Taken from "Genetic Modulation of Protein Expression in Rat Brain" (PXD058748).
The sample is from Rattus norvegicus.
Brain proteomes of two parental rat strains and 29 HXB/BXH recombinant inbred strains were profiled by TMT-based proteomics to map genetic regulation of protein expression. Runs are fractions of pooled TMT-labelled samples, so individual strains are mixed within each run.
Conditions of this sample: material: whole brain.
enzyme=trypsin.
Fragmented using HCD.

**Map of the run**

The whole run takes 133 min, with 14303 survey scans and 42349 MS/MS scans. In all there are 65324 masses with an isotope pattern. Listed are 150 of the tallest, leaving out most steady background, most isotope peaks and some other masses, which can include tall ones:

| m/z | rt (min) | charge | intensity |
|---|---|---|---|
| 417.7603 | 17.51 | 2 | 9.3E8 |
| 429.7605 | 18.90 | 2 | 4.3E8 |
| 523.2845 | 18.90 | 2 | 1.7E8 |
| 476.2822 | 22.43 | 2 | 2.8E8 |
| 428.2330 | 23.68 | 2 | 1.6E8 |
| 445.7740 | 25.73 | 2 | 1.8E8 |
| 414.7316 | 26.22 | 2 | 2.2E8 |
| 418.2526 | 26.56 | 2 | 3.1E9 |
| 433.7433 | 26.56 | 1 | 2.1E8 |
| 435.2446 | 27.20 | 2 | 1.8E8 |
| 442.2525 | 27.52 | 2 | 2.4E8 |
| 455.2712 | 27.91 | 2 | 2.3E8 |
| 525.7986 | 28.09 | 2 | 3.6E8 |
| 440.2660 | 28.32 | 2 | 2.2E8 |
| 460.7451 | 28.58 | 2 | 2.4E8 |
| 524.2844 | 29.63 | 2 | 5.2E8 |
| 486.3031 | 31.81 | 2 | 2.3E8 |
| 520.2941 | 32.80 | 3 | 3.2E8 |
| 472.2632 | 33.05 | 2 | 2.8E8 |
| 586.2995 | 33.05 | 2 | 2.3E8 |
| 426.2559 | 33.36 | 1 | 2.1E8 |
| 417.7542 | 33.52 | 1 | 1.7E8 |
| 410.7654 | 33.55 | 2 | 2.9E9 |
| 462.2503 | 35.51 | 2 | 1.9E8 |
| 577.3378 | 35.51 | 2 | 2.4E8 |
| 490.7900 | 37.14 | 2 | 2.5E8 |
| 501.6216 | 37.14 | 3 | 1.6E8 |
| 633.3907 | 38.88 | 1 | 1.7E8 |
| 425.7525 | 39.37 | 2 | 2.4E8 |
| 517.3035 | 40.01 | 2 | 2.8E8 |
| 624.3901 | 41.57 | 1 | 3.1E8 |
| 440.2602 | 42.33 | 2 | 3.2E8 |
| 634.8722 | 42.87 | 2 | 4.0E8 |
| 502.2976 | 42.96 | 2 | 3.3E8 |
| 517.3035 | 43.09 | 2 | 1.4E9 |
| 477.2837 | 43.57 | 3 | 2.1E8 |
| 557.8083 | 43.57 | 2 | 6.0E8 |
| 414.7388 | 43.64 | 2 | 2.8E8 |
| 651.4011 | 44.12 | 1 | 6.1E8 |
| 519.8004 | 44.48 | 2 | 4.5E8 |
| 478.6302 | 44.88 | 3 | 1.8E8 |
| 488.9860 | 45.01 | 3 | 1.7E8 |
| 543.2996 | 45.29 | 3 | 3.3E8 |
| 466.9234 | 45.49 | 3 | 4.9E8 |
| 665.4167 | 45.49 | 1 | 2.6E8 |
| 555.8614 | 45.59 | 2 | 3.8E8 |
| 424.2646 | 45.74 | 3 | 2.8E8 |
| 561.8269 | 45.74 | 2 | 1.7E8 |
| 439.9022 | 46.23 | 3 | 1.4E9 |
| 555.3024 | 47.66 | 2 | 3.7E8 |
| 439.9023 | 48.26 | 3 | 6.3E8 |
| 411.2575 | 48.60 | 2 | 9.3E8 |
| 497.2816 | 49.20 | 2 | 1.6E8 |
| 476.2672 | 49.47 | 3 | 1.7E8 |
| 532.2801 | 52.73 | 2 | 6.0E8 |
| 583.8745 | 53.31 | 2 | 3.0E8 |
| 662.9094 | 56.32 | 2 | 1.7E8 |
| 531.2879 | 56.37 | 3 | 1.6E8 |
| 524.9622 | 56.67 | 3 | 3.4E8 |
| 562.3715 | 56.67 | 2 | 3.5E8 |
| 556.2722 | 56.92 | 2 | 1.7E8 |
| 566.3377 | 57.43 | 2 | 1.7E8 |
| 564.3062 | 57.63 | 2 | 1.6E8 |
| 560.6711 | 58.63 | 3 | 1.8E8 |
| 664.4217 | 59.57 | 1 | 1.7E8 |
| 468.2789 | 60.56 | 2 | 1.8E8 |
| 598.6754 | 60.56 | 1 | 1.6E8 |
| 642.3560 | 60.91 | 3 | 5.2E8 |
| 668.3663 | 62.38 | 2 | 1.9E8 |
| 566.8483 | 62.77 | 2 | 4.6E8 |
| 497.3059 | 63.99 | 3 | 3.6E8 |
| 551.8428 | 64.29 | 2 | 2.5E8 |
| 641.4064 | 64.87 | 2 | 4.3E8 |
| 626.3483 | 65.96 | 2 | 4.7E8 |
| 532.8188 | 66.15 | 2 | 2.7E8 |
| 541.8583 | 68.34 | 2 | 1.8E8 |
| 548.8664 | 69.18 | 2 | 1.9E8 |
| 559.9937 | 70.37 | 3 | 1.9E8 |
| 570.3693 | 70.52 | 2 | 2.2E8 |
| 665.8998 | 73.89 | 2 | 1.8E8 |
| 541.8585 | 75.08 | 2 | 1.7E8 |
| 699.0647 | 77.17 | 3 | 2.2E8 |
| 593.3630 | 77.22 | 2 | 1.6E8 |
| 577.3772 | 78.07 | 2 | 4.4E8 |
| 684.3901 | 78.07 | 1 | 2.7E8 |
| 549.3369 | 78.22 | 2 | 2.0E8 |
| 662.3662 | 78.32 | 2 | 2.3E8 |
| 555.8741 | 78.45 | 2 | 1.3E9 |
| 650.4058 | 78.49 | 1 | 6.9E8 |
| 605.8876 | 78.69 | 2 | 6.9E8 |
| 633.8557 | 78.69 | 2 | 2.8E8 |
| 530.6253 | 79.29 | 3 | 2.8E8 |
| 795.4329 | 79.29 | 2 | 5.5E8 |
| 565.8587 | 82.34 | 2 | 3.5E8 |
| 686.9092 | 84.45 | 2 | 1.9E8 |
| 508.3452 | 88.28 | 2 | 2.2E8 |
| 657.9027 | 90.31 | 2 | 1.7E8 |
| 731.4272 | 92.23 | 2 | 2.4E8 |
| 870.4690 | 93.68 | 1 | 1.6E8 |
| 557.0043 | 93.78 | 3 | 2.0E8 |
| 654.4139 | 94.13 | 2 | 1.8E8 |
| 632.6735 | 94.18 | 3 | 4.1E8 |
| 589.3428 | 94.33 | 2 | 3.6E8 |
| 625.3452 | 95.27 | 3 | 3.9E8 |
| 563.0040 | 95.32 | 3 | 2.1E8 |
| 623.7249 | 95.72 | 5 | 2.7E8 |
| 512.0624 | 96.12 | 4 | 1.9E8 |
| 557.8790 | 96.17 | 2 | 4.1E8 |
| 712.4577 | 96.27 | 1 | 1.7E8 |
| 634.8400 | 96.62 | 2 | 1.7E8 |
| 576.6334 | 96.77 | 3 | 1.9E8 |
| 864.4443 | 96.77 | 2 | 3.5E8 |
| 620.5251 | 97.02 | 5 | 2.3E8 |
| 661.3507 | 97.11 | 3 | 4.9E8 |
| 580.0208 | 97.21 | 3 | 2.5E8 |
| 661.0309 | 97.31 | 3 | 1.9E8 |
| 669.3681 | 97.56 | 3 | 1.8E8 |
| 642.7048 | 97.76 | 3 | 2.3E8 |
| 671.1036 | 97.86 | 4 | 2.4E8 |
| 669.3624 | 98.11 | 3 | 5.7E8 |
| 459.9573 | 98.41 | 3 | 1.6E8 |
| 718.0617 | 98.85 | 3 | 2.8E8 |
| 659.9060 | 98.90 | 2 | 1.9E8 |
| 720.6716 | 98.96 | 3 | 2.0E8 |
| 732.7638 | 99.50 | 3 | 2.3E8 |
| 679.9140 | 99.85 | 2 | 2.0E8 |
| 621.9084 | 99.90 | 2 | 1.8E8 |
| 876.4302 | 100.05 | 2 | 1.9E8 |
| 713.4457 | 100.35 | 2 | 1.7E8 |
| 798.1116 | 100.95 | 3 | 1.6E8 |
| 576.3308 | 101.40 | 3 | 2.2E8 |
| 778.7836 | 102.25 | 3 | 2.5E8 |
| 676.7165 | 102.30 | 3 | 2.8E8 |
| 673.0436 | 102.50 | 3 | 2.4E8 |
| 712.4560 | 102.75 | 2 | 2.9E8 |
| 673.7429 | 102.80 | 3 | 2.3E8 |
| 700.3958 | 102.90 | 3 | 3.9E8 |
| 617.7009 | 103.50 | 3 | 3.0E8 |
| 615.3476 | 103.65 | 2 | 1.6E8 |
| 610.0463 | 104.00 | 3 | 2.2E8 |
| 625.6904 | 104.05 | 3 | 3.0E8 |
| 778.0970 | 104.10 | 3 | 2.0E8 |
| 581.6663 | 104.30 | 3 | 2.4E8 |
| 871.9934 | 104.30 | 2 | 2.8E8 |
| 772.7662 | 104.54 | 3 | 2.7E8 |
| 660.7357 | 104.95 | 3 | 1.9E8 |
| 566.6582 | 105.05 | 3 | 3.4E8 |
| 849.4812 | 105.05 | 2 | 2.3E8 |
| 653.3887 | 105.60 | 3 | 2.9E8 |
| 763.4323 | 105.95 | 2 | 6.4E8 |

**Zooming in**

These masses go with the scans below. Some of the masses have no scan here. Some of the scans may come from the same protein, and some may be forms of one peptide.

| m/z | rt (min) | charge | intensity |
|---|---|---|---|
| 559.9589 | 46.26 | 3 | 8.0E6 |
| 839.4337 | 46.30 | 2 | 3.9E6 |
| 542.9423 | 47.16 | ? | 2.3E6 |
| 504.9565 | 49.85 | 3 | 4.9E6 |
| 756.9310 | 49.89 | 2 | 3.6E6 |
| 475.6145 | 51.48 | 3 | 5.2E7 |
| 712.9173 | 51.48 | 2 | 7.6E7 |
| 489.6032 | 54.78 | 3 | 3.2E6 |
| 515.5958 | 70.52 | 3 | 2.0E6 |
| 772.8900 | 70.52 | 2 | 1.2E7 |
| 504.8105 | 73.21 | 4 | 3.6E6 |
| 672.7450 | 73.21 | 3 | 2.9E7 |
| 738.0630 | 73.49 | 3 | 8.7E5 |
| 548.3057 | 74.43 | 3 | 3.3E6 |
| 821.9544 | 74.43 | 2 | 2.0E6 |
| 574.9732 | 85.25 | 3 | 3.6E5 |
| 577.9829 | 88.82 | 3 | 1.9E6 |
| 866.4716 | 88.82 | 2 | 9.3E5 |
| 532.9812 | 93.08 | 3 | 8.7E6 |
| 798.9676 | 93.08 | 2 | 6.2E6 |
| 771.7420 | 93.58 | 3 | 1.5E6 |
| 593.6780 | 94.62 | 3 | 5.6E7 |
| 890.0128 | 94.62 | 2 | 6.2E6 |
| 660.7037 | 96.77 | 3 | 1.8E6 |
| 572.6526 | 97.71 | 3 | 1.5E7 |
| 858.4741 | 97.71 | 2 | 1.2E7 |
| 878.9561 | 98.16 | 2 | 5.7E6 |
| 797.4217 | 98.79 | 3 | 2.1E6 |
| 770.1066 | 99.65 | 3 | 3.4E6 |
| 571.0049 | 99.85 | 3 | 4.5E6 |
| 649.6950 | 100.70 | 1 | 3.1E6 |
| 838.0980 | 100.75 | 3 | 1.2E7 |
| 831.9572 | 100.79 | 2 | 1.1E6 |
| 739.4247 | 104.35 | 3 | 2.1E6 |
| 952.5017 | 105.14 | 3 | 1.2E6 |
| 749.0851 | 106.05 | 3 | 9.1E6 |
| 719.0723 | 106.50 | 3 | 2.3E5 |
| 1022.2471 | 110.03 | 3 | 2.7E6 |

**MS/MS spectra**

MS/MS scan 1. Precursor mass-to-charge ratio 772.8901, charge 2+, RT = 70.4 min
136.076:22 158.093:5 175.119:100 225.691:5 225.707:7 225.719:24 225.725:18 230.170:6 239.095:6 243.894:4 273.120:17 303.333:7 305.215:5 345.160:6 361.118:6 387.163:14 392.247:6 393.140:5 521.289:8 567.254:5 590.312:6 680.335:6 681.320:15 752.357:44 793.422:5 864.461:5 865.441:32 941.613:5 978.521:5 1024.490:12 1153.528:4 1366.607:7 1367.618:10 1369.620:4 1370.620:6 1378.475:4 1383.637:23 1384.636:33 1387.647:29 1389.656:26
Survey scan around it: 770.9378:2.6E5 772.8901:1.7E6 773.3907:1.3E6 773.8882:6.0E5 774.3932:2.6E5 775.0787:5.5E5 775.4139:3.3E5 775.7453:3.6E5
Proposed sequence: [TMTpro]-SEC[Carbamidomethyl]AILYNDR
Certainty: confident, 99%
Protein: Dual specificity calcium/calmodulin-dependent 3',5'-cyclic nucleotide phosphodiesterase 1B (Pde1b, Q01066)
Matched peaks: 136.076 [immonium Y], 158.093 [y1-NH3], 175.119 [y1], 273.120 [y2-NH3], 305.215 [intact tag], 345.160 [int(C[Carbamidomethyl]AI)], 361.118 [int(EC[Carbamidomethyl]A)], 387.163 [y3-NH3], 392.247 [b1], 393.140 [int(YND)], 521.289 [b2], 567.254 [y4], 680.335 [y5], 681.320 [b3], 752.357 [b4], 793.422 [y6], 864.461 [y7], 865.441 [b5], 978.521 [b6], 1024.490 [y8], 1153.528 [y9]

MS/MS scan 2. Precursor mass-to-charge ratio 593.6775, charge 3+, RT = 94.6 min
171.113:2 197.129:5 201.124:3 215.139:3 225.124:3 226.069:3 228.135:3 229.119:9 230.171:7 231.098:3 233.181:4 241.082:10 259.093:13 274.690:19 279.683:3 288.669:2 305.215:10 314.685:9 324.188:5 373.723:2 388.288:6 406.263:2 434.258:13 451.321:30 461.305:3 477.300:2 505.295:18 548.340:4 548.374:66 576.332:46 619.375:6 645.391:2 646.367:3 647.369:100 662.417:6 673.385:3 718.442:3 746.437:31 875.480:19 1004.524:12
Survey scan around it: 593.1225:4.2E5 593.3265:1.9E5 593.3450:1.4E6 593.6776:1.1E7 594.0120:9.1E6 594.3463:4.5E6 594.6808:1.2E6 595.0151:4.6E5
Proposed sequence: [TMTpro]-EAAAVEELNPK[TMTpro]
Certainty: confident, 99%
Protein: Nucleosome assembly protein 1-like 4 (Nap1l4, Q5U2Z3)
Matched peaks: 171.113 [int(AV)], 201.124 [int(VE-CO)], 228.135 [int(LN)], 229.119 [int(VE)], 231.098 [int(EE-CO)], 241.082 [int(EE-H2O)], 259.093 [int(EE)], 274.690 [y2^2+], 305.215 [intact tag], 406.263 [a1], 434.258 [b1], 451.321 [y1], 477.300 [a2], 505.295 [b2], 548.340 [a3], 548.374 [y2], 576.332 [b3], 619.375 [a4], 645.391 [y3-NH3], 647.369 [b4], 662.417 [y3], 673.385 [y10^2+], 718.442 [a5], 746.437 [b5], 875.480 [b6], 1004.524 [b7]

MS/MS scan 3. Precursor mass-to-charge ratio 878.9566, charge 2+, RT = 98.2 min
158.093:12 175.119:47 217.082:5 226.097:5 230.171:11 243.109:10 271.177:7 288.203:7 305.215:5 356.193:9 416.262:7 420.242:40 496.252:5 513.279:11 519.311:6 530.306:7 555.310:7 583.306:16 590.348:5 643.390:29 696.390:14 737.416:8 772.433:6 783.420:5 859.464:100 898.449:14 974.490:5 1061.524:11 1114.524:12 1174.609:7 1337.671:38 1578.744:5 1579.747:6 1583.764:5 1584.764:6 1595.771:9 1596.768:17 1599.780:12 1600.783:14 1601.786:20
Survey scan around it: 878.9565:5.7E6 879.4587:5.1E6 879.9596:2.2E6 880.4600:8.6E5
Proposed sequence: [TMTpro]-DYLSDSELNQLR
Certainty: confident, 99%
Protein: Protein bassoon (Bsn, O88778)
Matched peaks: 158.093 [y1-NH3], 175.119 [y1], 217.082 [int(SE)], 243.109 [int(NQ)], 271.177 [y2-NH3], 288.203 [y2], 305.215 [intact tag], 356.193 [int(LNQ)], 416.262 [y3], 420.242 [b1], 513.279 [y4-NH3], 530.306 [y4], 555.310 [a2], 583.306 [b2], 643.390 [y5], 696.390 [b3], 772.433 [y6], 783.420 [b4], 859.464 [y7], 898.449 [b5], 974.490 [y8], 1061.524 [y9], 1114.524 [b7], 1174.609 [y10], 1337.671 [y11]

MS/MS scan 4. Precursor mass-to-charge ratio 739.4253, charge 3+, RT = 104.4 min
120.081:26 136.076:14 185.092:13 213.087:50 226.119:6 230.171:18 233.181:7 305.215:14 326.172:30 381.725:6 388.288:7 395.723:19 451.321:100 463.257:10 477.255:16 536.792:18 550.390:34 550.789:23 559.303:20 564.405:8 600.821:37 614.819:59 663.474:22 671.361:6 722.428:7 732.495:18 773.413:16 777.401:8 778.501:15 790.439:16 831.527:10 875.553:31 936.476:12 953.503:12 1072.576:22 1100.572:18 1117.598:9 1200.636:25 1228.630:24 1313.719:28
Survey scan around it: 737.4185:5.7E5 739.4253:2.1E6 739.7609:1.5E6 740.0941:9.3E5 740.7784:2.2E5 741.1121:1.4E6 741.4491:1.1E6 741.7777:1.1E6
Proposed sequence: [TMTpro]-REAEYFQLPDLVK[TMTpro]
Certainty: confident, 99%
Protein: Potassium channel tetramerization domain containing 16 (Kctd16, A0ABK0M5I7)
Matched peaks: 120.081 [immonium F], 136.076 [immonium Y], 185.092 [int(PD-CO)], 213.087 [int(PD)], 305.215 [intact tag], 326.172 [int(LPD)], 395.723 [b4^2+], 451.321 [y1], 477.255 [b5^2+], 550.390 [y2], 550.789 [b6^2+], 614.819 [b7^2+], 663.474 [y3], 671.361 [b8^2+], 773.413 [b4-NH3], 777.401 [b10^2+], 778.501 [y4], 790.439 [b4], 875.553 [y5], 936.476 [b5-NH3], 953.503 [b5], 1072.576 [a6], 1100.572 [b6], 1200.636 [a7], 1228.630 [b7]

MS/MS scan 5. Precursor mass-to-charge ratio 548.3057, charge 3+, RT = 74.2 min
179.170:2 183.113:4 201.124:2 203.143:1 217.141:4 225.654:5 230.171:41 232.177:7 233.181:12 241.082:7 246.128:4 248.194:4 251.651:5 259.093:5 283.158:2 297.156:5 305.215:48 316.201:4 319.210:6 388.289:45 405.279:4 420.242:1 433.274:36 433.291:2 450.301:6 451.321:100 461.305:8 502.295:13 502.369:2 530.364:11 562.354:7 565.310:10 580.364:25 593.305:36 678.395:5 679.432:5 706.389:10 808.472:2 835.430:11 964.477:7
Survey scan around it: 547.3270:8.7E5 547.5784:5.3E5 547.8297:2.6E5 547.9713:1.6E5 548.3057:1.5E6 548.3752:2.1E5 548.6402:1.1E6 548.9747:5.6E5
Proposed sequence: [TMTpro]-QC[Carbamidomethyl]IEEVEK[TMTpro]
Certainty: confident, 99%
Protein: Active breakpoint cluster region-related protein (Abr, A0A0G2JTR4)
Matched peaks: 241.082 [int(EE-H2O)], 259.093 [int(EE)], 305.215 [intact tag], 405.279 [a1], 433.274 [b1], 451.321 [y1], 562.354 [y2-H2O], 565.310 [a2], 580.364 [y2], 593.305 [b2], 678.395 [a3], 679.432 [y3], 706.389 [b3], 808.472 [y4], 835.430 [b4], 964.477 [b5]

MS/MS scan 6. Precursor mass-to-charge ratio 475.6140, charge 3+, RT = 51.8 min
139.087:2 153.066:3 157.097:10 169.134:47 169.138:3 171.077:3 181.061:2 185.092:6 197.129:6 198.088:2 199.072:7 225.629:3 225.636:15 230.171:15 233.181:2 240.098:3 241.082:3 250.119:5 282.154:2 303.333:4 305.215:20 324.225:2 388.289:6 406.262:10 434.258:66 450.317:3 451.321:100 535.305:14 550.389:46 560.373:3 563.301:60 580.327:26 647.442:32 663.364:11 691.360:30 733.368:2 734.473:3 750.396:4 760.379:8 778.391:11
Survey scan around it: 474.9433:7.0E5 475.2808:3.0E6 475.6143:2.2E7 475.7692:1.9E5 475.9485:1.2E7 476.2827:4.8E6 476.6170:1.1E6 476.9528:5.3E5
Proposed sequence: [TMTpro]-EEQSPVK[TMTpro]
Certainty: confident, 98%
Protein: Microtubule-associated protein 1B (Map1b, P15205)
Matched peaks: 157.097 [int(SP-CO)], 169.134 [int(PV-CO)], 185.092 [int(SP)], 197.129 [int(PV)], 305.215 [intact tag], 324.225 [y3^2+], 406.262 [a1], 434.258 [b1], 451.321 [y1], 535.305 [a2], 550.389 [y2], 563.301 [b2], 647.442 [y3], 663.364 [a3], 691.360 [b3], 734.473 [y4], 750.396 [a4], 760.379 [b4-H2O], 778.391 [b4]

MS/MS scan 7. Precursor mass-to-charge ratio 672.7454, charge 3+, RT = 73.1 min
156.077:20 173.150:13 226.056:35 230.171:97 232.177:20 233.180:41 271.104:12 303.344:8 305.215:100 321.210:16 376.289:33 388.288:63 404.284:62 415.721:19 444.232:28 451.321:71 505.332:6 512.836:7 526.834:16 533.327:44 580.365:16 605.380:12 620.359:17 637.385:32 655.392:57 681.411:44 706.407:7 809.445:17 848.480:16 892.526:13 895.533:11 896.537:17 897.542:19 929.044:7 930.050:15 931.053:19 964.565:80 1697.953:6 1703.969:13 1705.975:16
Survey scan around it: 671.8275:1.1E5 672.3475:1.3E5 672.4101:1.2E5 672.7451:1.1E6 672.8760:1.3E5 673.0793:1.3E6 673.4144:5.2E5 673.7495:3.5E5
Proposed sequence: [TMTpro]-VESK[TMTpro]PSVTEK[TMTpro]
Certainty: confident, 99%
Protein: Microtubule-associated protein 1B (Map1b, P15205)
Matched peaks: 305.215 [intact tag], 376.289 [a1], 404.284 [b1], 451.321 [y1], 505.332 [a2], 526.834 [b4^2+], 533.327 [b2], 580.365 [y2], 620.359 [b3], 681.411 [y3], 964.565 [y6]

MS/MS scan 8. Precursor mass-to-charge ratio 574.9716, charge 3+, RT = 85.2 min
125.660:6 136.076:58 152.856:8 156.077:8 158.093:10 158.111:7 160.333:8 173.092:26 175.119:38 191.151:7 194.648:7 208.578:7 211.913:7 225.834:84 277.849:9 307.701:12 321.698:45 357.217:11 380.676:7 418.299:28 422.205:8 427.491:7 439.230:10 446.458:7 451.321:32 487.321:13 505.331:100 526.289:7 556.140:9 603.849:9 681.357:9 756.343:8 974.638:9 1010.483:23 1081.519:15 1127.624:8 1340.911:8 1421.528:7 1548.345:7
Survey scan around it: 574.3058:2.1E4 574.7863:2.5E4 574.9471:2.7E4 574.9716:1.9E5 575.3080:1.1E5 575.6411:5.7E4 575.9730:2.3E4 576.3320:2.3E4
Proposed sequence: [TMTpro]-ISHAAEELETYR
Certainty: confident, 99%
Protein: Melanoma inhibitory activity protein 2 (Mia2, A0A8I5ZSK4)
Matched peaks: 136.076 [immonium Y], 158.093 [y1-NH3], 175.119 [y1], 321.698 [b3^2+], 357.217 [b4^2+], 418.299 [b1], 422.205 [y3-NH3], 439.230 [y3], 487.321 [b2-H2O], 505.331 [b2], 681.357 [y5], 1010.483 [y8], 1081.519 [y9]

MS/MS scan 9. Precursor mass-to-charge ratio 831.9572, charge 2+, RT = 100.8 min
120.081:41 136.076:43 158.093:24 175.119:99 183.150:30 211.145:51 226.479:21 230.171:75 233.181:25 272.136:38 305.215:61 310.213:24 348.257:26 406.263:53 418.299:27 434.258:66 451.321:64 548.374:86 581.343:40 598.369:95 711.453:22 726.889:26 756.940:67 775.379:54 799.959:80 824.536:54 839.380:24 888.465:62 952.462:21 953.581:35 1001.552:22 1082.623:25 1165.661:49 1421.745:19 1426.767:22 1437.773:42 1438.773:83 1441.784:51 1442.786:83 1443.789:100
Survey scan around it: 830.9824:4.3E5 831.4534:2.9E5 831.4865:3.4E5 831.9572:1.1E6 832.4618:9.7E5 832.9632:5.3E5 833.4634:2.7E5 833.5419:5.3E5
Proposed sequence: [TMTpro]-EM[Oxidation]EELIPLVNR
Certainty: confident, 99%
Protein: Dynamin-3 (Dnm3, Q08877)
Matched peaks: 158.093 [y1-NH3], 175.119 [y1], 272.136 [y2-NH3], 305.215 [intact tag], 310.213 [int(PLV)], 406.263 [a1], 434.258 [b1], 581.343 [y5-NH3], 598.369 [y5], 711.453 [y6], 775.379 [b4-CH4SO], 799.959 [precursor-CH4SO^2+], 824.536 [y7], 839.380 [b4], 888.465 [b5-CH4SO], 952.462 [b5], 953.581 [y8], 1001.552 [b6-CH4SO], 1082.623 [y9], 1165.661 [y10-CH4SO]

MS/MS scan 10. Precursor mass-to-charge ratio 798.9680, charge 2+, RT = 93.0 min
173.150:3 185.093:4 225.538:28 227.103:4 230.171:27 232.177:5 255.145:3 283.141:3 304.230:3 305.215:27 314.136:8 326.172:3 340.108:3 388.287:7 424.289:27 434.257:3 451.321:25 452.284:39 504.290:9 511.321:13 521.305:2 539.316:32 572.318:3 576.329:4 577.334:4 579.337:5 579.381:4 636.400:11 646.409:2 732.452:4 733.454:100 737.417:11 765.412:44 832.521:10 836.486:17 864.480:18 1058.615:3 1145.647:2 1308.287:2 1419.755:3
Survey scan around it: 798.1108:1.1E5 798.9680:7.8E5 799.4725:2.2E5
Proposed sequence: [TMTpro]-FSPEVPGQK[TMTpro]
Certainty: confident, 99%
Protein: Microtubule-associated protein 1B (Map1b, P15205)
Matched peaks: 185.093 [int(SP)], 227.103 [int(PE)], 283.141 [int(PGQ)], 305.215 [intact tag], 314.136 [int(SPE)], 326.172 [int(PEV)], 424.289 [a1], 451.321 [y1], 452.284 [b1], 511.321 [a2], 521.305 [b2-H2O], 539.316 [b2], 579.381 [y2], 636.400 [y3], 733.454 [y4], 737.417 [a4], 765.412 [b4], 832.521 [y5], 836.486 [a5], 864.480 [b5], 1058.615 [y7], 1145.647 [y8]

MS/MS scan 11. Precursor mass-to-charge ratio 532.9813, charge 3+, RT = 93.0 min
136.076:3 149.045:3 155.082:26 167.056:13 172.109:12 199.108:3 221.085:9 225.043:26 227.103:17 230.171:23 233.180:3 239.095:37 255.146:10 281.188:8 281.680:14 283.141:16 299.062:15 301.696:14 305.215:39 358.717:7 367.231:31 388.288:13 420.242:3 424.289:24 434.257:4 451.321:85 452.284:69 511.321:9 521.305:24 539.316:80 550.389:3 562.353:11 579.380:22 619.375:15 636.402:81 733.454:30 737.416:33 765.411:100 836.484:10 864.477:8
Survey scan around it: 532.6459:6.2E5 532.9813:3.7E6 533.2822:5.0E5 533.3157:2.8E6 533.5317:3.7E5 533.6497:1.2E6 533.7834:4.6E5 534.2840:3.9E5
Same neutral mass as scan 10, at another charge and at about the same time. Recurring here: scan 10's b1, b2, b4, b5, y1, y2, y3 and y4.
Proposed sequence: [TMTpro]-FSPEVPGQK[TMTpro]
Certainty: confident, 99%
Protein: Microtubule-associated protein 1B (Map1b, P15205)
Matched peaks: 155.082 [int(PG)], 199.108 [int(PE-CO)], 227.103 [int(PE)], 281.680 [y2-NH3^2+], 283.141 [int(PGQ)], 305.215 [intact tag], 358.717 [y4-NH3^2+], 367.231 [y4^2+], 424.289 [a1], 451.321 [y1], 452.284 [b1], 511.321 [a2], 521.305 [b2-H2O], 539.316 [b2], 562.353 [y2-NH3], 579.380 [y2], 619.375 [y3-NH3], 636.402 [y3], 733.454 [y4], 737.416 [a4], 765.411 [b4], 836.484 [a5], 864.477 [b5]

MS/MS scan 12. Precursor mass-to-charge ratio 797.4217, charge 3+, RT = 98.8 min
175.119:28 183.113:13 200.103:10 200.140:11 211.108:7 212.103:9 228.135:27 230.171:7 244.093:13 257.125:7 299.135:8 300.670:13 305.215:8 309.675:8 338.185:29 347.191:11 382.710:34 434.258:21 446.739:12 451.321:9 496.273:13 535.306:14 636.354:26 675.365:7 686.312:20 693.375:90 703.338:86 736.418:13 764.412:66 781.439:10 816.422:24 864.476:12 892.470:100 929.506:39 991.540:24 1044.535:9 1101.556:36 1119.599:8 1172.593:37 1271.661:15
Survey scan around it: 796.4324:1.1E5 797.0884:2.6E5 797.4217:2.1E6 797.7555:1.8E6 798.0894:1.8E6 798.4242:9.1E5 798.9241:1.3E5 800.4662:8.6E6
Proposed sequence: [TMTpro]-ETTGAQVQVAGDLLPNSTER
Certainty: confident, 99%
Protein: Poly(rC) binding protein 4 (Pcbp4, A0A8I5ZYH1)
Matched peaks: 175.119 [y1], 200.103 [int(AQ)], 200.140 [int(QV-CO)], 212.103 [int(PN)], 228.135 [int(QV)], 244.093 [int(AGD)], 257.125 [int(GAQ)], 299.135 [int(PNS)], 305.215 [intact tag], 434.258 [b1], 535.306 [b2], 636.354 [b3], 675.365 [b4-H2O], 686.312 [y6-NH3], 693.375 [b4], 703.338 [y6], 736.418 [a5], 764.412 [b5], 816.422 [y7], 864.476 [a6], 892.470 [b6], 929.506 [y8], 991.540 [b7], 1044.535 [y9], 1101.556 [y10], 1119.599 [b8], 1172.593 [y11], 1271.661 [y12]

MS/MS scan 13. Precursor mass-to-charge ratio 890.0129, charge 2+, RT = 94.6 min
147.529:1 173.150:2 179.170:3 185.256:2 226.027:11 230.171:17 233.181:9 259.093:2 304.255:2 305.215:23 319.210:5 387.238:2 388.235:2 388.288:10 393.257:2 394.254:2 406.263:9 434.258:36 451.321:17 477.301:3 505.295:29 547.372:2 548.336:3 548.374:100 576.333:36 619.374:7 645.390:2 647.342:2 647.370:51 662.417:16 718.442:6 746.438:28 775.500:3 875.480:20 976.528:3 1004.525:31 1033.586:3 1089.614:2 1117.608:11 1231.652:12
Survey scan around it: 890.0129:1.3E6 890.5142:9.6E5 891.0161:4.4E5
The same neutral mass as scan 2, at another charge and at about the same time. The peaks in common include that scan's b3, b4, b5, b6, b7, y1, y2 and y3.
Proposed sequence: [TMTpro]-EAAAVEELNPK[TMTpro]
Certainty: confident, 99%
Protein: Nucleosome assembly protein 1-like 4 (Nap1l4, Q5U2Z3)
Matched peaks: 259.093 [int(EE)], 305.215 [intact tag], 406.263 [a1], 434.258 [b1], 451.321 [y1], 477.301 [a2], 505.295 [b2], 548.336 [a3], 548.374 [y2], 576.333 [b3], 619.374 [a4], 645.390 [y3-NH3], 647.370 [b4], 662.417 [y3], 718.442 [a5], 746.438 [b5], 775.500 [y4], 875.480 [b6], 976.528 [a7], 1004.525 [b7], 1033.586 [y6], 1089.614 [a8], 1117.608 [b8], 1231.652 [b9]

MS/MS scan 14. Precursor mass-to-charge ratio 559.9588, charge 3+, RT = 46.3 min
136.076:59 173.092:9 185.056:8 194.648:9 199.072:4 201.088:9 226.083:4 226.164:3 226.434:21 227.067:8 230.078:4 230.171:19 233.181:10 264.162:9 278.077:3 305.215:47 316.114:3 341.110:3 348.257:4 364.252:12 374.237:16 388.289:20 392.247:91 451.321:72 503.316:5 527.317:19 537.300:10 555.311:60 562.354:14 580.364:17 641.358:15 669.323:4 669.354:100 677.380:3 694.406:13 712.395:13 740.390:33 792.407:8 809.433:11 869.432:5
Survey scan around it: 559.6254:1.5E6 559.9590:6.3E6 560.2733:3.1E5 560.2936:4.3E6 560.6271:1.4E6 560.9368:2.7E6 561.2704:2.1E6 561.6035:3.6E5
Proposed sequence: [TMTpro]-SYNAEDNEK[TMTpro]
Certainty: confident, 99%
Protein: CXXC motif containing zinc binding protein (Czib, Q498R7)
Matched peaks: 136.076 [immonium Y], 173.092 [int(AE-CO)], 201.088 [int(AE)], 226.164 [y1^2+], 230.078 [int(DN)], 305.215 [intact tag], 316.114 [int(AED)], 364.252 [a1], 392.247 [b1], 451.321 [y1], 527.317 [a2], 537.300 [b2-H2O], 555.311 [b2], 562.354 [y2-H2O], 580.364 [y2], 641.358 [a3], 669.354 [b3], 677.380 [y3-NH3], 694.406 [y3], 712.395 [a4], 740.390 [b4], 792.407 [y4-NH3], 809.433 [y4], 869.432 [b5]

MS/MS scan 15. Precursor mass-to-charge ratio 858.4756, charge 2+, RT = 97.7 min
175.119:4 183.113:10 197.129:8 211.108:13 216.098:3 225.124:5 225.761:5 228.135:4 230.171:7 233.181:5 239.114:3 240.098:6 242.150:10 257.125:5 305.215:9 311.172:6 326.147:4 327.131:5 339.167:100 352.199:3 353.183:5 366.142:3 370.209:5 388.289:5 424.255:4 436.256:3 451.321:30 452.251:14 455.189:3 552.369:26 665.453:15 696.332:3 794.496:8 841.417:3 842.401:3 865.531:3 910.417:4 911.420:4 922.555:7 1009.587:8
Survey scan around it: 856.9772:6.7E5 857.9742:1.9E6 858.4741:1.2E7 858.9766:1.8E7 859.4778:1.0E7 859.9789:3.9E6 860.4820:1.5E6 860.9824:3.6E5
Proposed sequence: [TMTpro]-MTDEEILEK[TMTpro]
Certainty: probable, 90%
Protein: Serine/threonine-protein kinase PAK 3 (Pak3, Q62829)
Matched peaks: 305.215 [intact tag], 436.256 [b1], 451.321 [y1], 910.417 [b5], 911.420 [b5 isotope]

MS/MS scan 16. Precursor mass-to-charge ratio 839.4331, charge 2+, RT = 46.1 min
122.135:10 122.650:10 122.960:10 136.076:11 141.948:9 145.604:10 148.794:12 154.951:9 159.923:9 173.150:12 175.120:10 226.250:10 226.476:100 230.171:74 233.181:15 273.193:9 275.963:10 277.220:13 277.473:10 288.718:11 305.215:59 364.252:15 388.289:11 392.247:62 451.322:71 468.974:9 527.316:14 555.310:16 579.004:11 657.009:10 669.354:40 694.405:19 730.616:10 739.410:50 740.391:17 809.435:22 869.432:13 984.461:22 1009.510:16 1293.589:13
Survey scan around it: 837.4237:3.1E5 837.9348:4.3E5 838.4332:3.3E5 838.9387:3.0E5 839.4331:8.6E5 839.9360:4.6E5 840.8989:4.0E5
Same neutral mass as scan 14, at another charge and at about the same time. The peaks in common include that scan's b1, b2, b3, b4, b5, y1, y3 and y4.
Proposed sequence: [TMTpro]-SYNAEDNEK[TMTpro]
Certainty: confident, 99%
Protein: CXXC motif containing zinc binding protein (Czib, Q498R7)
Matched peaks: 136.076 [immonium Y], 305.215 [intact tag], 364.252 [a1], 392.247 [b1], 451.322 [y1], 527.316 [a2], 555.310 [b2], 669.354 [b3], 694.405 [y3], 740.391 [b4], 809.435 [y4], 869.432 [b5], 984.461 [b6], 1009.510 [y6]

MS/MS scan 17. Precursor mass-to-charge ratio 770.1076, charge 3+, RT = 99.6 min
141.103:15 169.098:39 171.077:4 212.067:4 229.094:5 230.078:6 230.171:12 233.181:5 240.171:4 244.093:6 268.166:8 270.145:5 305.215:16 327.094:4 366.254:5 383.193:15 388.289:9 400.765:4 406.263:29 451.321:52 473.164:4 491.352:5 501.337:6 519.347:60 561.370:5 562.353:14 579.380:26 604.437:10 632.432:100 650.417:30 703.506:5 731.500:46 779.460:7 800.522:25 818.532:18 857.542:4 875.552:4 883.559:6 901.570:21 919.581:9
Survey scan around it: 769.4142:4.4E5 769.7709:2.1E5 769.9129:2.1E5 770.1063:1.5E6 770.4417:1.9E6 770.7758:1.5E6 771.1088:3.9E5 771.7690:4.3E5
Proposed sequence: [TMTpro]-TLLVSTPAVDNNEAQK[TMTpro]
Certainty: confident, 99%
Protein: RNA binding motif protein 26 (Rbm26, D3ZRC3)
Matched peaks: 141.103 [int(PA-CO)], 169.098 [int(PA)], 229.094 [int(NN)], 230.078 [int(DN)], 244.093 [int(NE)], 268.166 [int(PAV)], 270.145 [int(TPA)], 305.215 [intact tag], 383.193 [int(PAVD)], 406.263 [b1], 451.321 [y1], 473.164 [int(DNNE)], 491.352 [a2], 501.337 [b2-H2O], 519.347 [b2], 561.370 [y2-H2O], 562.353 [y2-NH3], 579.380 [y2], 604.437 [a3], 632.432 [b3], 650.417 [y3], 703.506 [a4], 731.500 [b4], 779.460 [y4], 800.522 [b5-H2O], 818.532 [b5], 901.570 [b6-H2O], 919.581 [b6]

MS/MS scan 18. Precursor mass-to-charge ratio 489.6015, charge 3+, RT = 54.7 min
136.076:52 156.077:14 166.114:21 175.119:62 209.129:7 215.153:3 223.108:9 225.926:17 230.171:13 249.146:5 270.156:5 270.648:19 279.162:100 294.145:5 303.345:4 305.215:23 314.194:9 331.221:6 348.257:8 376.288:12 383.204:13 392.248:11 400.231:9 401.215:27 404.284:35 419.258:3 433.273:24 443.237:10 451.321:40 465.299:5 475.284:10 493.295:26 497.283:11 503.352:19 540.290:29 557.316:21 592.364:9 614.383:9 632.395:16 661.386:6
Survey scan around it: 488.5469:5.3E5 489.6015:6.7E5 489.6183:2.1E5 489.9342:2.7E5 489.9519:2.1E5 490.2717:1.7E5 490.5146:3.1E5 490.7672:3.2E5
Proposed sequence: [TMTpro]-VVEYDPERR
Certainty: probable, 95%
Protein: H/ACA ribonucleoprotein complex subunit DKC1 (Dkc1, P40615)
Matched peaks: 136.076 [immonium Y], 166.114 [y2^2+], 175.119 [y1], 270.156 [y4-H2O^2+], 270.648 [y4-NH3^2+], 279.162 [y4^2+], 305.215 [intact tag], 314.194 [y2-NH3], 331.221 [y2], 376.288 [a1], 383.204 [int(PER)], 404.284 [b1], 443.237 [y3-NH3], 503.352 [b2], 540.290 [y4-NH3], 557.316 [y4], 614.383 [b3-H2O], 632.395 [b3]

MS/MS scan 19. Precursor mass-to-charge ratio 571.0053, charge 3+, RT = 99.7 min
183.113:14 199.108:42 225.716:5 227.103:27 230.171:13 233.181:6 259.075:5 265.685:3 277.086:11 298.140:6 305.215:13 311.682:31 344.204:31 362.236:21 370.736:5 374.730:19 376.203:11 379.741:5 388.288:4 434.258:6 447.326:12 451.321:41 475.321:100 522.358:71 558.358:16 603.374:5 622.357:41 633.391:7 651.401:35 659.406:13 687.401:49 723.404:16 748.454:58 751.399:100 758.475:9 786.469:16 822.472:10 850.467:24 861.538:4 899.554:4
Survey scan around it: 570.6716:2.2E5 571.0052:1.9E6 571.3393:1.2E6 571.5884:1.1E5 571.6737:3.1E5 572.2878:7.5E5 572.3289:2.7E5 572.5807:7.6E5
Proposed sequence: [TMTpro]-GLM[Oxidation]EVLPEAK[TMTpro]
Certainty: confident, 99%
Protein: ADP-ribosylhydrolase ARH1 (Adprh, Q02589)
Matched peaks: 199.108 [int(PE-CO)], 227.103 [int(PE)], 259.075 [int(M[Oxidation]E-H2O)], 277.086 [int(M[Oxidation]E)], 298.140 [int(PEA)], 305.215 [intact tag], 362.236 [b1], 374.730 [y4^2+], 447.326 [a2], 451.321 [y1], 475.321 [b2], 522.358 [y2], 558.358 [b3-CH4SO], 622.357 [b3], 633.391 [y3-H2O], 651.401 [y3], 687.401 [b4-CH4SO], 723.404 [a4], 748.454 [y4], 751.399 [b4], 786.469 [b5-CH4SO], 822.472 [a5], 850.467 [b5], 861.538 [y5], 899.554 [b6-CH4SO]

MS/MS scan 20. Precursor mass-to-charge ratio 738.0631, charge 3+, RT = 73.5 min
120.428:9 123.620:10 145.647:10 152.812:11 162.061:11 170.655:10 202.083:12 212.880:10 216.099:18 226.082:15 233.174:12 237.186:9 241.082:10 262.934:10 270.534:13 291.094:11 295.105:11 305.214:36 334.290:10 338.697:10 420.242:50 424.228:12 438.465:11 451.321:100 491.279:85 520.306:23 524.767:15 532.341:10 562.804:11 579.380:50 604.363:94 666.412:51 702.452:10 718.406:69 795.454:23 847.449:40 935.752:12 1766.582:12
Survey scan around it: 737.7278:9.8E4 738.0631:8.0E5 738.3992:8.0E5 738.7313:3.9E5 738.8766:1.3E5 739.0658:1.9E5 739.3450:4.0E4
Proposed sequence: [TMTpro]-DALNENSQLQESQK[TMTpro]
Certainty: confident, 99%
Protein: Melanoma inhibitory activity protein 2 (Mia2, A0A8I5ZSK4)
Matched peaks: 202.083 [int(NS)], 216.099 [int(SQ)], 305.214 [intact tag], 420.242 [b1], 451.321 [y1], 491.279 [b2], 579.380 [y2], 604.363 [b3], 666.412 [y3], 718.406 [b4], 795.454 [y4], 847.449 [b5]

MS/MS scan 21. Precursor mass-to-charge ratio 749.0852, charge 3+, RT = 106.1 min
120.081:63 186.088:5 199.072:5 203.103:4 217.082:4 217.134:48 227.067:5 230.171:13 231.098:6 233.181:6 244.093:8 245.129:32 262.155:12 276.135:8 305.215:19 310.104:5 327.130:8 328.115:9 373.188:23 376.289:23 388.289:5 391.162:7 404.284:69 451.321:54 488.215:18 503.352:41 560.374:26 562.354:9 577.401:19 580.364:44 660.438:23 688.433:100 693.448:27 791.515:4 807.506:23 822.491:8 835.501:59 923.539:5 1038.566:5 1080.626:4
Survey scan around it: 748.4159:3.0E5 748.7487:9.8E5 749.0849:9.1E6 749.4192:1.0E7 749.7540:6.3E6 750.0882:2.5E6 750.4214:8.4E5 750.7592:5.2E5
Proposed sequence: [TMTpro]-VVGQFPFQDTELEK[TMTpro]
Certainty: confident, 99%
Protein: Exocyst complex component (Exoc6b, A0ABK0M2U2)
Matched peaks: 120.081 [immonium F], 186.088 [int(GQ)], 199.072 [int(DT-H2O)], 203.103 [int(TE-CO)], 217.082 [int(DT)], 217.134 [int(FP-CO)], 231.098 [int(TE)], 244.093 [int(QD)], 245.129 [int(FP)], 276.135 [int(QF)], 305.215 [intact tag], 373.188 [int(QFP)], 376.289 [a1], 391.162 [int(FQD)], 404.284 [b1], 451.321 [y1], 488.215 [int(PFQD)], 503.352 [b2], 560.374 [b3], 562.354 [y2-H2O], 580.364 [y2], 660.438 [a4], 688.433 [b4], 693.448 [y3], 807.506 [a5], 822.491 [y4], 835.501 [b5], 923.539 [y5], 1038.566 [y6]

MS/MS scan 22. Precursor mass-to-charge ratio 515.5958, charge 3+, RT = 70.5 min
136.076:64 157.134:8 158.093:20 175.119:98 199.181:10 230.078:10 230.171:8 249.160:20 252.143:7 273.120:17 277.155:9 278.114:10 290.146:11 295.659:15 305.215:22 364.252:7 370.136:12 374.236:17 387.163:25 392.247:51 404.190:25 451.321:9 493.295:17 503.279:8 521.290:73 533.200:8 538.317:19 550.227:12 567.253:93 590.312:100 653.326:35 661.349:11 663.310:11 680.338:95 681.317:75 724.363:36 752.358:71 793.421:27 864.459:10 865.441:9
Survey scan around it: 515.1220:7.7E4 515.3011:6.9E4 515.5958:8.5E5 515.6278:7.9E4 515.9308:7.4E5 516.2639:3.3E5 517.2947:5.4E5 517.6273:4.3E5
The same neutral mass as scan 1, in a different charge state and at about the same time. The peaks in common include scan 1's b3, b4, b5, y1, y4, y5, y6 and y7.
Proposed sequence: [TMTpro]-SEC[Carbamidomethyl]AILYNDR
Certainty: confident, 99%
Protein: Dual specificity calcium/calmodulin-dependent 3',5'-cyclic nucleotide phosphodiesterase 1B (Pde1b, Q01066)
Matched peaks: 136.076 [immonium Y], 158.093 [y1-NH3], 175.119 [y1], 230.078 [int(ND)], 249.160 [int(LY-CO)], 273.120 [y2-NH3], 277.155 [int(LY)], 278.114 [int(YN)], 290.146 [y2], 305.215 [intact tag], 364.252 [a1], 387.163 [y3-NH3], 392.247 [b1], 404.190 [y3], 493.295 [a2], 503.279 [b2-H2O], 521.290 [b2], 550.227 [y4-NH3], 567.253 [y4], 653.326 [a3], 663.310 [b3-H2O], 680.338 [y5], 681.317 [b3], 724.363 [a4], 752.358 [b4], 793.421 [y6], 864.459 [y7], 865.441 [b5]

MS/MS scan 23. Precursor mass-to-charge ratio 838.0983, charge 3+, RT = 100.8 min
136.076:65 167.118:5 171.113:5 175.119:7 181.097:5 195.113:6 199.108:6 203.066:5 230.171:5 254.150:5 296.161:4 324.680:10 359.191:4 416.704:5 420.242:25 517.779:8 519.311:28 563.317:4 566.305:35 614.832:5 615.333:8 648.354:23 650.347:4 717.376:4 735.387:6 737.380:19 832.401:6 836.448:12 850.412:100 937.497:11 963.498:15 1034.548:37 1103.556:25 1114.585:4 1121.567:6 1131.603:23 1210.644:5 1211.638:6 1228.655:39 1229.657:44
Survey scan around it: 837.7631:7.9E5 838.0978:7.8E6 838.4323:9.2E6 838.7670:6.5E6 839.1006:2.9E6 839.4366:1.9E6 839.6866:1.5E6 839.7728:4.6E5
Proposed sequence: [TMTpro]-DVESDLASYPPPTVSSSLTSR
Certainty: confident, 99%
Protein: Protein bassoon (Bsn, O88778)
Matched peaks: 136.076 [immonium Y], 167.118 [int(PP-CO)], 171.113 [int(PT-CO)], 175.119 [y1], 181.097 [int(PT-H2O)], 195.113 [int(PP)], 199.108 [int(PT)], 203.066 [int(SD)], 296.161 [int(PPT)], 420.242 [b1], 517.779 [y10^2+], 519.311 [b2], 563.317 [y5], 566.305 [y11^2+], 614.832 [y12^2+], 648.354 [b3], 650.347 [y6], 717.376 [b4-H2O], 735.387 [b4], 737.380 [y7], 832.401 [b5-H2O], 836.448 [y8], 850.412 [b5], 937.497 [y9], 963.498 [b6], 1103.556 [b8-H2O], 1114.585 [y11-NH3], 1121.567 [b8], 1131.603 [y11], 1210.644 [y12-H2O], 1211.638 [y12-NH3], 1228.655 [y12], 1229.657 [y12 isotope]

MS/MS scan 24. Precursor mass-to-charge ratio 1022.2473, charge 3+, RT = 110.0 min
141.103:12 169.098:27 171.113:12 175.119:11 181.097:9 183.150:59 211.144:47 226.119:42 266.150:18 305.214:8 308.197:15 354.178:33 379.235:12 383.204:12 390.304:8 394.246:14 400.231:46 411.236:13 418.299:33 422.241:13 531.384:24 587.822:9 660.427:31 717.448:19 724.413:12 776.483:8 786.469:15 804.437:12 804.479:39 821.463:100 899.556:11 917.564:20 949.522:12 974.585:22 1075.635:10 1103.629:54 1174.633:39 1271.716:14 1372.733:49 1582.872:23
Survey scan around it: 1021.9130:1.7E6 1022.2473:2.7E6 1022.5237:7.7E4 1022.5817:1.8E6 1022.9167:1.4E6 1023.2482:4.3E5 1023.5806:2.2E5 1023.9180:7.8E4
Proposed sequence: [TMTpro]-LLEGSLGEPAPLPLPTPQQPPAGVPQR picked at isotope +1
Certainty: probable, 90%
Matched peaks: 141.103 [int(PA-CO)], 169.098 [int(PA)], 171.113 [int(LG)], 175.119 [y1], 183.150 [int(PL-CO)], 211.144 [int(PL)], 226.119 [int(PQ)], 266.150 [int(PAP)], 305.214 [intact tag], 308.197 [int(PLP)], 354.178 [int(PQQ)], 379.235 [int(PAPL)], 383.204 [y3-NH3], 390.304 [a1], 400.231 [y3], 411.236 [y8^2+], 418.299 [b1], 422.241 [int(PPAGV)], 531.384 [b2], 587.822 [y11^2+], 660.427 [b3], 717.448 [b4], 724.413 [y7], 776.483 [a5], 786.469 [b5-H2O], 804.437 [y8-NH3], 804.479 [b5], 821.463 [y8], 899.556 [b6-H2O], 917.564 [b6], 949.522 [y9], 974.585 [b7], 1075.635 [a8], 1103.629 [b8], 1174.633 [y11], 1271.716 [b10], 1372.733 [y13], 1582.872 [y15]

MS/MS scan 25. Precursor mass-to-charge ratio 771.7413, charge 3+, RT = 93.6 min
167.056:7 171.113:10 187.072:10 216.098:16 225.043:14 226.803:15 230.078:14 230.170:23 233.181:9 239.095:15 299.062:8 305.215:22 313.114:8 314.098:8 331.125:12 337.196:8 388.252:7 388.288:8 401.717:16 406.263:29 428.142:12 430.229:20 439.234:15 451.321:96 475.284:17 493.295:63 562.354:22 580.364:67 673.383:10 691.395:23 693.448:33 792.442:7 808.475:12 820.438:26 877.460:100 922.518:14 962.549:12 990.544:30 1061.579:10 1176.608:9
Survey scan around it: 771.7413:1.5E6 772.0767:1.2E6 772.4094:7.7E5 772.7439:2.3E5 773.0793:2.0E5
Proposed sequence: [TMTpro]-TSPTEGLADNTNDLEK[TMTpro]
Certainty: confident, 99%
Protein: Plasma membrane calcium-transporting ATPase 3 (Atp2b3, Q64568)
Matched peaks: 171.113 [int(GL)], 187.072 [int(EG)], 216.098 [int(NT)], 230.078 [int(DN)], 305.215 [intact tag], 313.114 [int(DNT-H2O)], 331.125 [int(DNT)], 406.263 [b1], 451.321 [y1], 475.284 [b2-H2O], 493.295 [b2], 562.354 [a3], 580.364 [y2], 673.383 [b4-H2O], 691.395 [b4], 693.448 [y3], 792.442 [a5], 808.475 [y4], 820.438 [b5], 877.460 [b6], 922.518 [y5], 962.549 [a7], 990.544 [b7], 1061.579 [b8], 1176.608 [b9]

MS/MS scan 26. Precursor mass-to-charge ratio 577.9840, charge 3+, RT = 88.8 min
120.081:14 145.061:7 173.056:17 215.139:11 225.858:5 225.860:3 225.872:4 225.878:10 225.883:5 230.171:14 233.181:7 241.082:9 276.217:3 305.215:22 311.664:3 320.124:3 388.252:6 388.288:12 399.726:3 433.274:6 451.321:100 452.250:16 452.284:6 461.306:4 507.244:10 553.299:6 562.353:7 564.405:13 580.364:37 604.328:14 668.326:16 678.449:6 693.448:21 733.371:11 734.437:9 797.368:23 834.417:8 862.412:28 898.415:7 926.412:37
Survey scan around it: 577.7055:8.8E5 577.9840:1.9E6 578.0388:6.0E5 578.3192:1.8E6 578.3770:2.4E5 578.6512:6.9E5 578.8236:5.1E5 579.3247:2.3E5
Compared with scan 15, this peptide measures about 15.99 Da heavier. Recurring here: that scan's y1. Moved by the same mass: scan 15's b1 to 452.250, b5 to 926.412.
Proposed sequence: [TMTpro]-M[Oxidation]TDEEILEK[TMTpro]
Certainty: confident, 99%
Protein: Serine/threonine-protein kinase PAK 3 (Pak3, Q62829)
Matched peaks: 305.215 [intact tag], 451.321 [y1], 452.250 [b1], 553.299 [b2], 562.353 [y2-H2O], 580.364 [y2], 604.328 [b3-CH4SO], 668.326 [b3], 693.448 [y3], 733.371 [b4-CH4SO], 797.368 [b4], 862.412 [b5-CH4SO], 898.415 [a5], 926.412 [b5]

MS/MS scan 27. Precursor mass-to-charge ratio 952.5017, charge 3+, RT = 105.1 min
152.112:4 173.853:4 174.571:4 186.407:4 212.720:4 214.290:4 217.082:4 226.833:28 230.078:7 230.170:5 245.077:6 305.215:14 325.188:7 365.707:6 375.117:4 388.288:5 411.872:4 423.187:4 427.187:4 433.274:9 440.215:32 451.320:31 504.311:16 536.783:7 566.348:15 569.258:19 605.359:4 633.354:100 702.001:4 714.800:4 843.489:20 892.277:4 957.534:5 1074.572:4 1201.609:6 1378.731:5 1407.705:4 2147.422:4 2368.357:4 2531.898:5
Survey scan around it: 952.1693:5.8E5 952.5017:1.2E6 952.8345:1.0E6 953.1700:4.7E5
Proposed sequence: [TMTpro]-QAEPLNDEVLLAMEDM[Oxidation]GLDK[TMTpro]
Certainty: possible, 50%
Alternatives: [TMTpro]-QAEPLNDEVLLAM[Oxidation]EDMGLDK[TMTpro] [unlikely, 35%]
These differ only in where the modification sits.
Protein: Serine/threonine-protein kinase SIK3 (Sik3, M0RD40)
Matched peaks, taking the likeliest candidate: 217.082 [int(DE-CO)], 230.078 [int(ND)], 245.077 [int(DE)], 305.215 [intact tag], 325.188 [int(PLN)], 433.274 [b1], 440.215 [int(PLND)], 451.320 [y1], 504.311 [b2], 566.348 [y2], 569.258 [int(PLNDE)], 605.359 [a3], 633.354 [b3], 843.489 [b5], 957.534 [b6], 1201.609 [b8], 1378.731 [y10-CH4SO]

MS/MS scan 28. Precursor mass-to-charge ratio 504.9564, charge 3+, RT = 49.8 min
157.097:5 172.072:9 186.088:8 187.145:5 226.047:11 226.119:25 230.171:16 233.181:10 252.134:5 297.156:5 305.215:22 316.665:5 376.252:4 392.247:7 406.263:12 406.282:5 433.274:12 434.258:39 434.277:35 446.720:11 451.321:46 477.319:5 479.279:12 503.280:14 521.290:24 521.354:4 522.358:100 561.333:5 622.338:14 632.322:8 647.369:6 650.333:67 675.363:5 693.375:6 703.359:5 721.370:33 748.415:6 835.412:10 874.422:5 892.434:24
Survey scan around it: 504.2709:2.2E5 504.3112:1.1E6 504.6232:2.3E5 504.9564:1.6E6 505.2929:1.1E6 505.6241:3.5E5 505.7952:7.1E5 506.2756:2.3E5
Proposed sequence: [TMTpro]-ESEANGVAK[TMTpro]
Certainty: confident, 99%
Protein: Signal transducer and activator of transcription 1 (Stat1, A0A0G2JX93)
Matched peaks: 157.097 [int(GV)], 172.072 [int(NG)], 186.088 [int(AN)], 305.215 [intact tag], 406.263 [a1], 434.258 [b1], 451.321 [y1], 503.280 [b2-H2O], 521.290 [b2], 522.358 [y2], 622.338 [a3], 632.322 [b3-H2O], 650.333 [b3], 693.375 [a4], 703.359 [b4-H2O], 721.370 [b4], 835.412 [b5], 874.422 [b6-H2O], 892.434 [b6]

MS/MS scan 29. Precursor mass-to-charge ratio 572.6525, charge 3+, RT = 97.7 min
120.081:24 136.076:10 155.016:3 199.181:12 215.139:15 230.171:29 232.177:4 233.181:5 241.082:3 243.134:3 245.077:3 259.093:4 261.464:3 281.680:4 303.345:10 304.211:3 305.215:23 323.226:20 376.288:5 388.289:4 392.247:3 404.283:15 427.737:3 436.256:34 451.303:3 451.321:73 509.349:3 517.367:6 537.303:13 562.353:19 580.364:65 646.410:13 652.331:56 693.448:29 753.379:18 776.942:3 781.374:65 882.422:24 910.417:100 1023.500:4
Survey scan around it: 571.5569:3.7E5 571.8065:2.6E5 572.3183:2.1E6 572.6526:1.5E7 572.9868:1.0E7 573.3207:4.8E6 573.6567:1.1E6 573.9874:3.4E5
The same neutral mass as scan 15, at another charge and at about the same time. Shared peaks include that scan's b1, b5 and y1.
Proposed sequence: [TMTpro]-MTDEEILEK[TMTpro]
Certainty: confident, 99%
Protein: Serine/threonine-protein kinase PAK 3 (Pak3, Q62829)
Matched peaks: 215.139 [int(EI-CO)], 241.082 [int(EE-H2O)], 243.134 [int(EI)], 245.077 [int(DE)], 259.093 [int(EE)], 281.680 [y2-H2O^2+], 305.215 [intact tag], 436.256 [b1], 451.321 [y1], 537.303 [b2], 562.353 [y2-H2O], 580.364 [y2], 652.331 [b3], 693.448 [y3], 753.379 [a4], 781.374 [b4], 882.422 [a5], 910.417 [b5], 1023.500 [b6]

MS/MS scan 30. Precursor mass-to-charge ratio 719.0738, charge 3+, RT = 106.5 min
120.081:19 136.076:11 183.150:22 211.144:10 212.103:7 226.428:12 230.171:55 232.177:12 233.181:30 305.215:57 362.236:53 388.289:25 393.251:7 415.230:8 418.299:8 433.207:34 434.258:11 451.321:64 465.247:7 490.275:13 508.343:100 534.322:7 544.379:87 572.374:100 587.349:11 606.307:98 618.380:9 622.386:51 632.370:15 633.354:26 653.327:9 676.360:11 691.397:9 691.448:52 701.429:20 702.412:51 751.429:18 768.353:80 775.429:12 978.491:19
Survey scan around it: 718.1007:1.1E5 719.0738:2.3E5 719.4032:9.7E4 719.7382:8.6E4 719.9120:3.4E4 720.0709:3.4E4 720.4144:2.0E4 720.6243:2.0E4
Proposed sequence: [TMTpro]-C[Carbamidomethyl]TSDPIVTLLGNEK[TMTpro]
Certainty: probable, 90%
Protein: Synaptopodin-2 (Synpo2, D4A702)
Matched peaks: 305.215 [intact tag], 451.321 [y1], 465.247 [b1], 653.327 [b3], 751.429 [y4], 768.353 [b4], 978.491 [b6]

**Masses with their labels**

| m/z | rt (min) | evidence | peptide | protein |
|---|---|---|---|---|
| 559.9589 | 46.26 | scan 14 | [TMTpro]-SYNAEDNEK[TMTpro] | Czib |
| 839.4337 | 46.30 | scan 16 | [TMTpro]-SYNAEDNEK[TMTpro] | Czib |
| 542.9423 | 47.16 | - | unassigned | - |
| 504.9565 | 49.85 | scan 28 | [TMTpro]-ESEANGVAK[TMTpro] | Stat1 |
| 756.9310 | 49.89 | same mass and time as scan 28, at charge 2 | [TMTpro]-ESEANGVAK[TMTpro] | Stat1 |
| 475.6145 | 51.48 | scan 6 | [TMTpro]-EEQSPVK[TMTpro] | Map1b |
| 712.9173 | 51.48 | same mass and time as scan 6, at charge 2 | [TMTpro]-EEQSPVK[TMTpro] | Map1b |
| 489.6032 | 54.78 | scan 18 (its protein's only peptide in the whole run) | [TMTpro]-VVEYDPERR | Dkc1 (rests on one peptide) |
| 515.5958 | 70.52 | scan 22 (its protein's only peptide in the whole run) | [TMTpro]-SEC[Carbamidomethyl]AILYNDR | Pde1b (rests on one peptide) |
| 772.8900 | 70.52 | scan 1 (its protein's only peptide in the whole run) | [TMTpro]-SEC[Carbamidomethyl]AILYNDR | Pde1b (rests on one peptide) |
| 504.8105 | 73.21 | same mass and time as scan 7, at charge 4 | [TMTpro]-VESK[TMTpro]PSVTEK[TMTpro] | Map1b |
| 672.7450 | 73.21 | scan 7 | [TMTpro]-VESK[TMTpro]PSVTEK[TMTpro] | Map1b |
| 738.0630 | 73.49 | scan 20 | [TMTpro]-DALNENSQLQESQK[TMTpro] | Mia2 |
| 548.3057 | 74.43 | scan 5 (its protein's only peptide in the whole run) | [TMTpro]-QC[Carbamidomethyl]IEEVEK[TMTpro] | Abr (rests on one peptide) |
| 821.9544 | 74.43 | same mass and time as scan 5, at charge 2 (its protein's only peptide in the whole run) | [TMTpro]-QC[Carbamidomethyl]IEEVEK[TMTpro] | Abr (rests on one peptide) |
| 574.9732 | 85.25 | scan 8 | [TMTpro]-ISHAAEELETYR | Mia2 |
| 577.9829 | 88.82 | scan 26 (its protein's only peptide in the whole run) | [TMTpro]-M[Oxidation]TDEEILEK[TMTpro] | Pak3 (rests on one peptide) |
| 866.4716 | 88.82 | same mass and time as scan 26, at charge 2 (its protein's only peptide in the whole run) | [TMTpro]-M[Oxidation]TDEEILEK[TMTpro] | Pak3 (rests on one peptide) |
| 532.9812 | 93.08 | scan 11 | [TMTpro]-FSPEVPGQK[TMTpro] | Map1b |
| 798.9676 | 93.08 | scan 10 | [TMTpro]-FSPEVPGQK[TMTpro] | Map1b |
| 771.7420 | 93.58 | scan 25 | [TMTpro]-TSPTEGLADNTNDLEK[TMTpro] | Atp2b3 |
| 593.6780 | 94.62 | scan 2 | [TMTpro]-EAAAVEELNPK[TMTpro] | Nap1l4 |
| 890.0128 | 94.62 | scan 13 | [TMTpro]-EAAAVEELNPK[TMTpro] | Nap1l4 |
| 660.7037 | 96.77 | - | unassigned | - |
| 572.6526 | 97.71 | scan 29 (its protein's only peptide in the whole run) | [TMTpro]-MTDEEILEK[TMTpro] | Pak3 (rests on one peptide) |
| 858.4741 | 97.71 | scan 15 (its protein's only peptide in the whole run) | [TMTpro]-MTDEEILEK[TMTpro] | Pak3 (rests on one peptide) |
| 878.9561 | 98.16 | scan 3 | [TMTpro]-DYLSDSELNQLR | Bsn |
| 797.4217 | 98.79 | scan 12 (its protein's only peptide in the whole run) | [TMTpro]-ETTGAQVQVAGDLLPNSTER | Pcbp4 (rests on one peptide) |
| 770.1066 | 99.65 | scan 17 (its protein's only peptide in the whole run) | [TMTpro]-TLLVSTPAVDNNEAQK[TMTpro] | Rbm26 (rests on one peptide) |
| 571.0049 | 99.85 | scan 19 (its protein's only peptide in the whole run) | [TMTpro]-GLM[Oxidation]EVLPEAK[TMTpro] | Adprh (rests on one peptide) |
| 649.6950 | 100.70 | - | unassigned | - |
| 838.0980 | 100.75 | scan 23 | [TMTpro]-DVESDLASYPPPTVSSSLTSR | Bsn |
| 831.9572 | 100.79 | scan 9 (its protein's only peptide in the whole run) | [TMTpro]-EM[Oxidation]EELIPLVNR | Dnm3 (rests on one peptide) |
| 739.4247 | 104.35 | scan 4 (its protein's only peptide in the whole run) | [TMTpro]-REAEYFQLPDLVK[TMTpro] | Kctd16 (rests on one peptide) |
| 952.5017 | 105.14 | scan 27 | [TMTpro]-QAEPLNDEVLLAMEDM[Oxidation]GLDK[TMTpro] (site uncertain) | Sik3 |
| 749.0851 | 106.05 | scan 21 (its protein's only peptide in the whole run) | [TMTpro]-VVGQFPFQDTELEK[TMTpro] | Exoc6b (rests on one peptide) |
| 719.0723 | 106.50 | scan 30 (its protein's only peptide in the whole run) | [TMTpro]-C[Carbamidomethyl]TSDPIVTLLGNEK[TMTpro] | Synpo2 (rests on one peptide) |
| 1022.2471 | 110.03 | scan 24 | [TMTpro]-LLEGSLGEPAPLPLPTPQQPPAGVPQR picked at isotope +1 | - |

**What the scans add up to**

- Scans 3 and 23: 2 peptides of Protein bassoon (Bsn, O88778). These scans cover residues 3004-3015 and 3375-3395 of its 3938 residues.
- Scans 6, 7, 10 and 11: 3 peptides of Microtubule-associated protein 1B (Map1b, P15205). These scans cover residues 90-98, 596-605 and 611-617 of its 2461 residues.
- Scans 8 and 20: 2 peptides of Melanoma inhibitory activity protein 2 (Mia2, A0A8I5ZSK4). These scans cover residues 814-827 and 1025-1036 of its 1405 residues.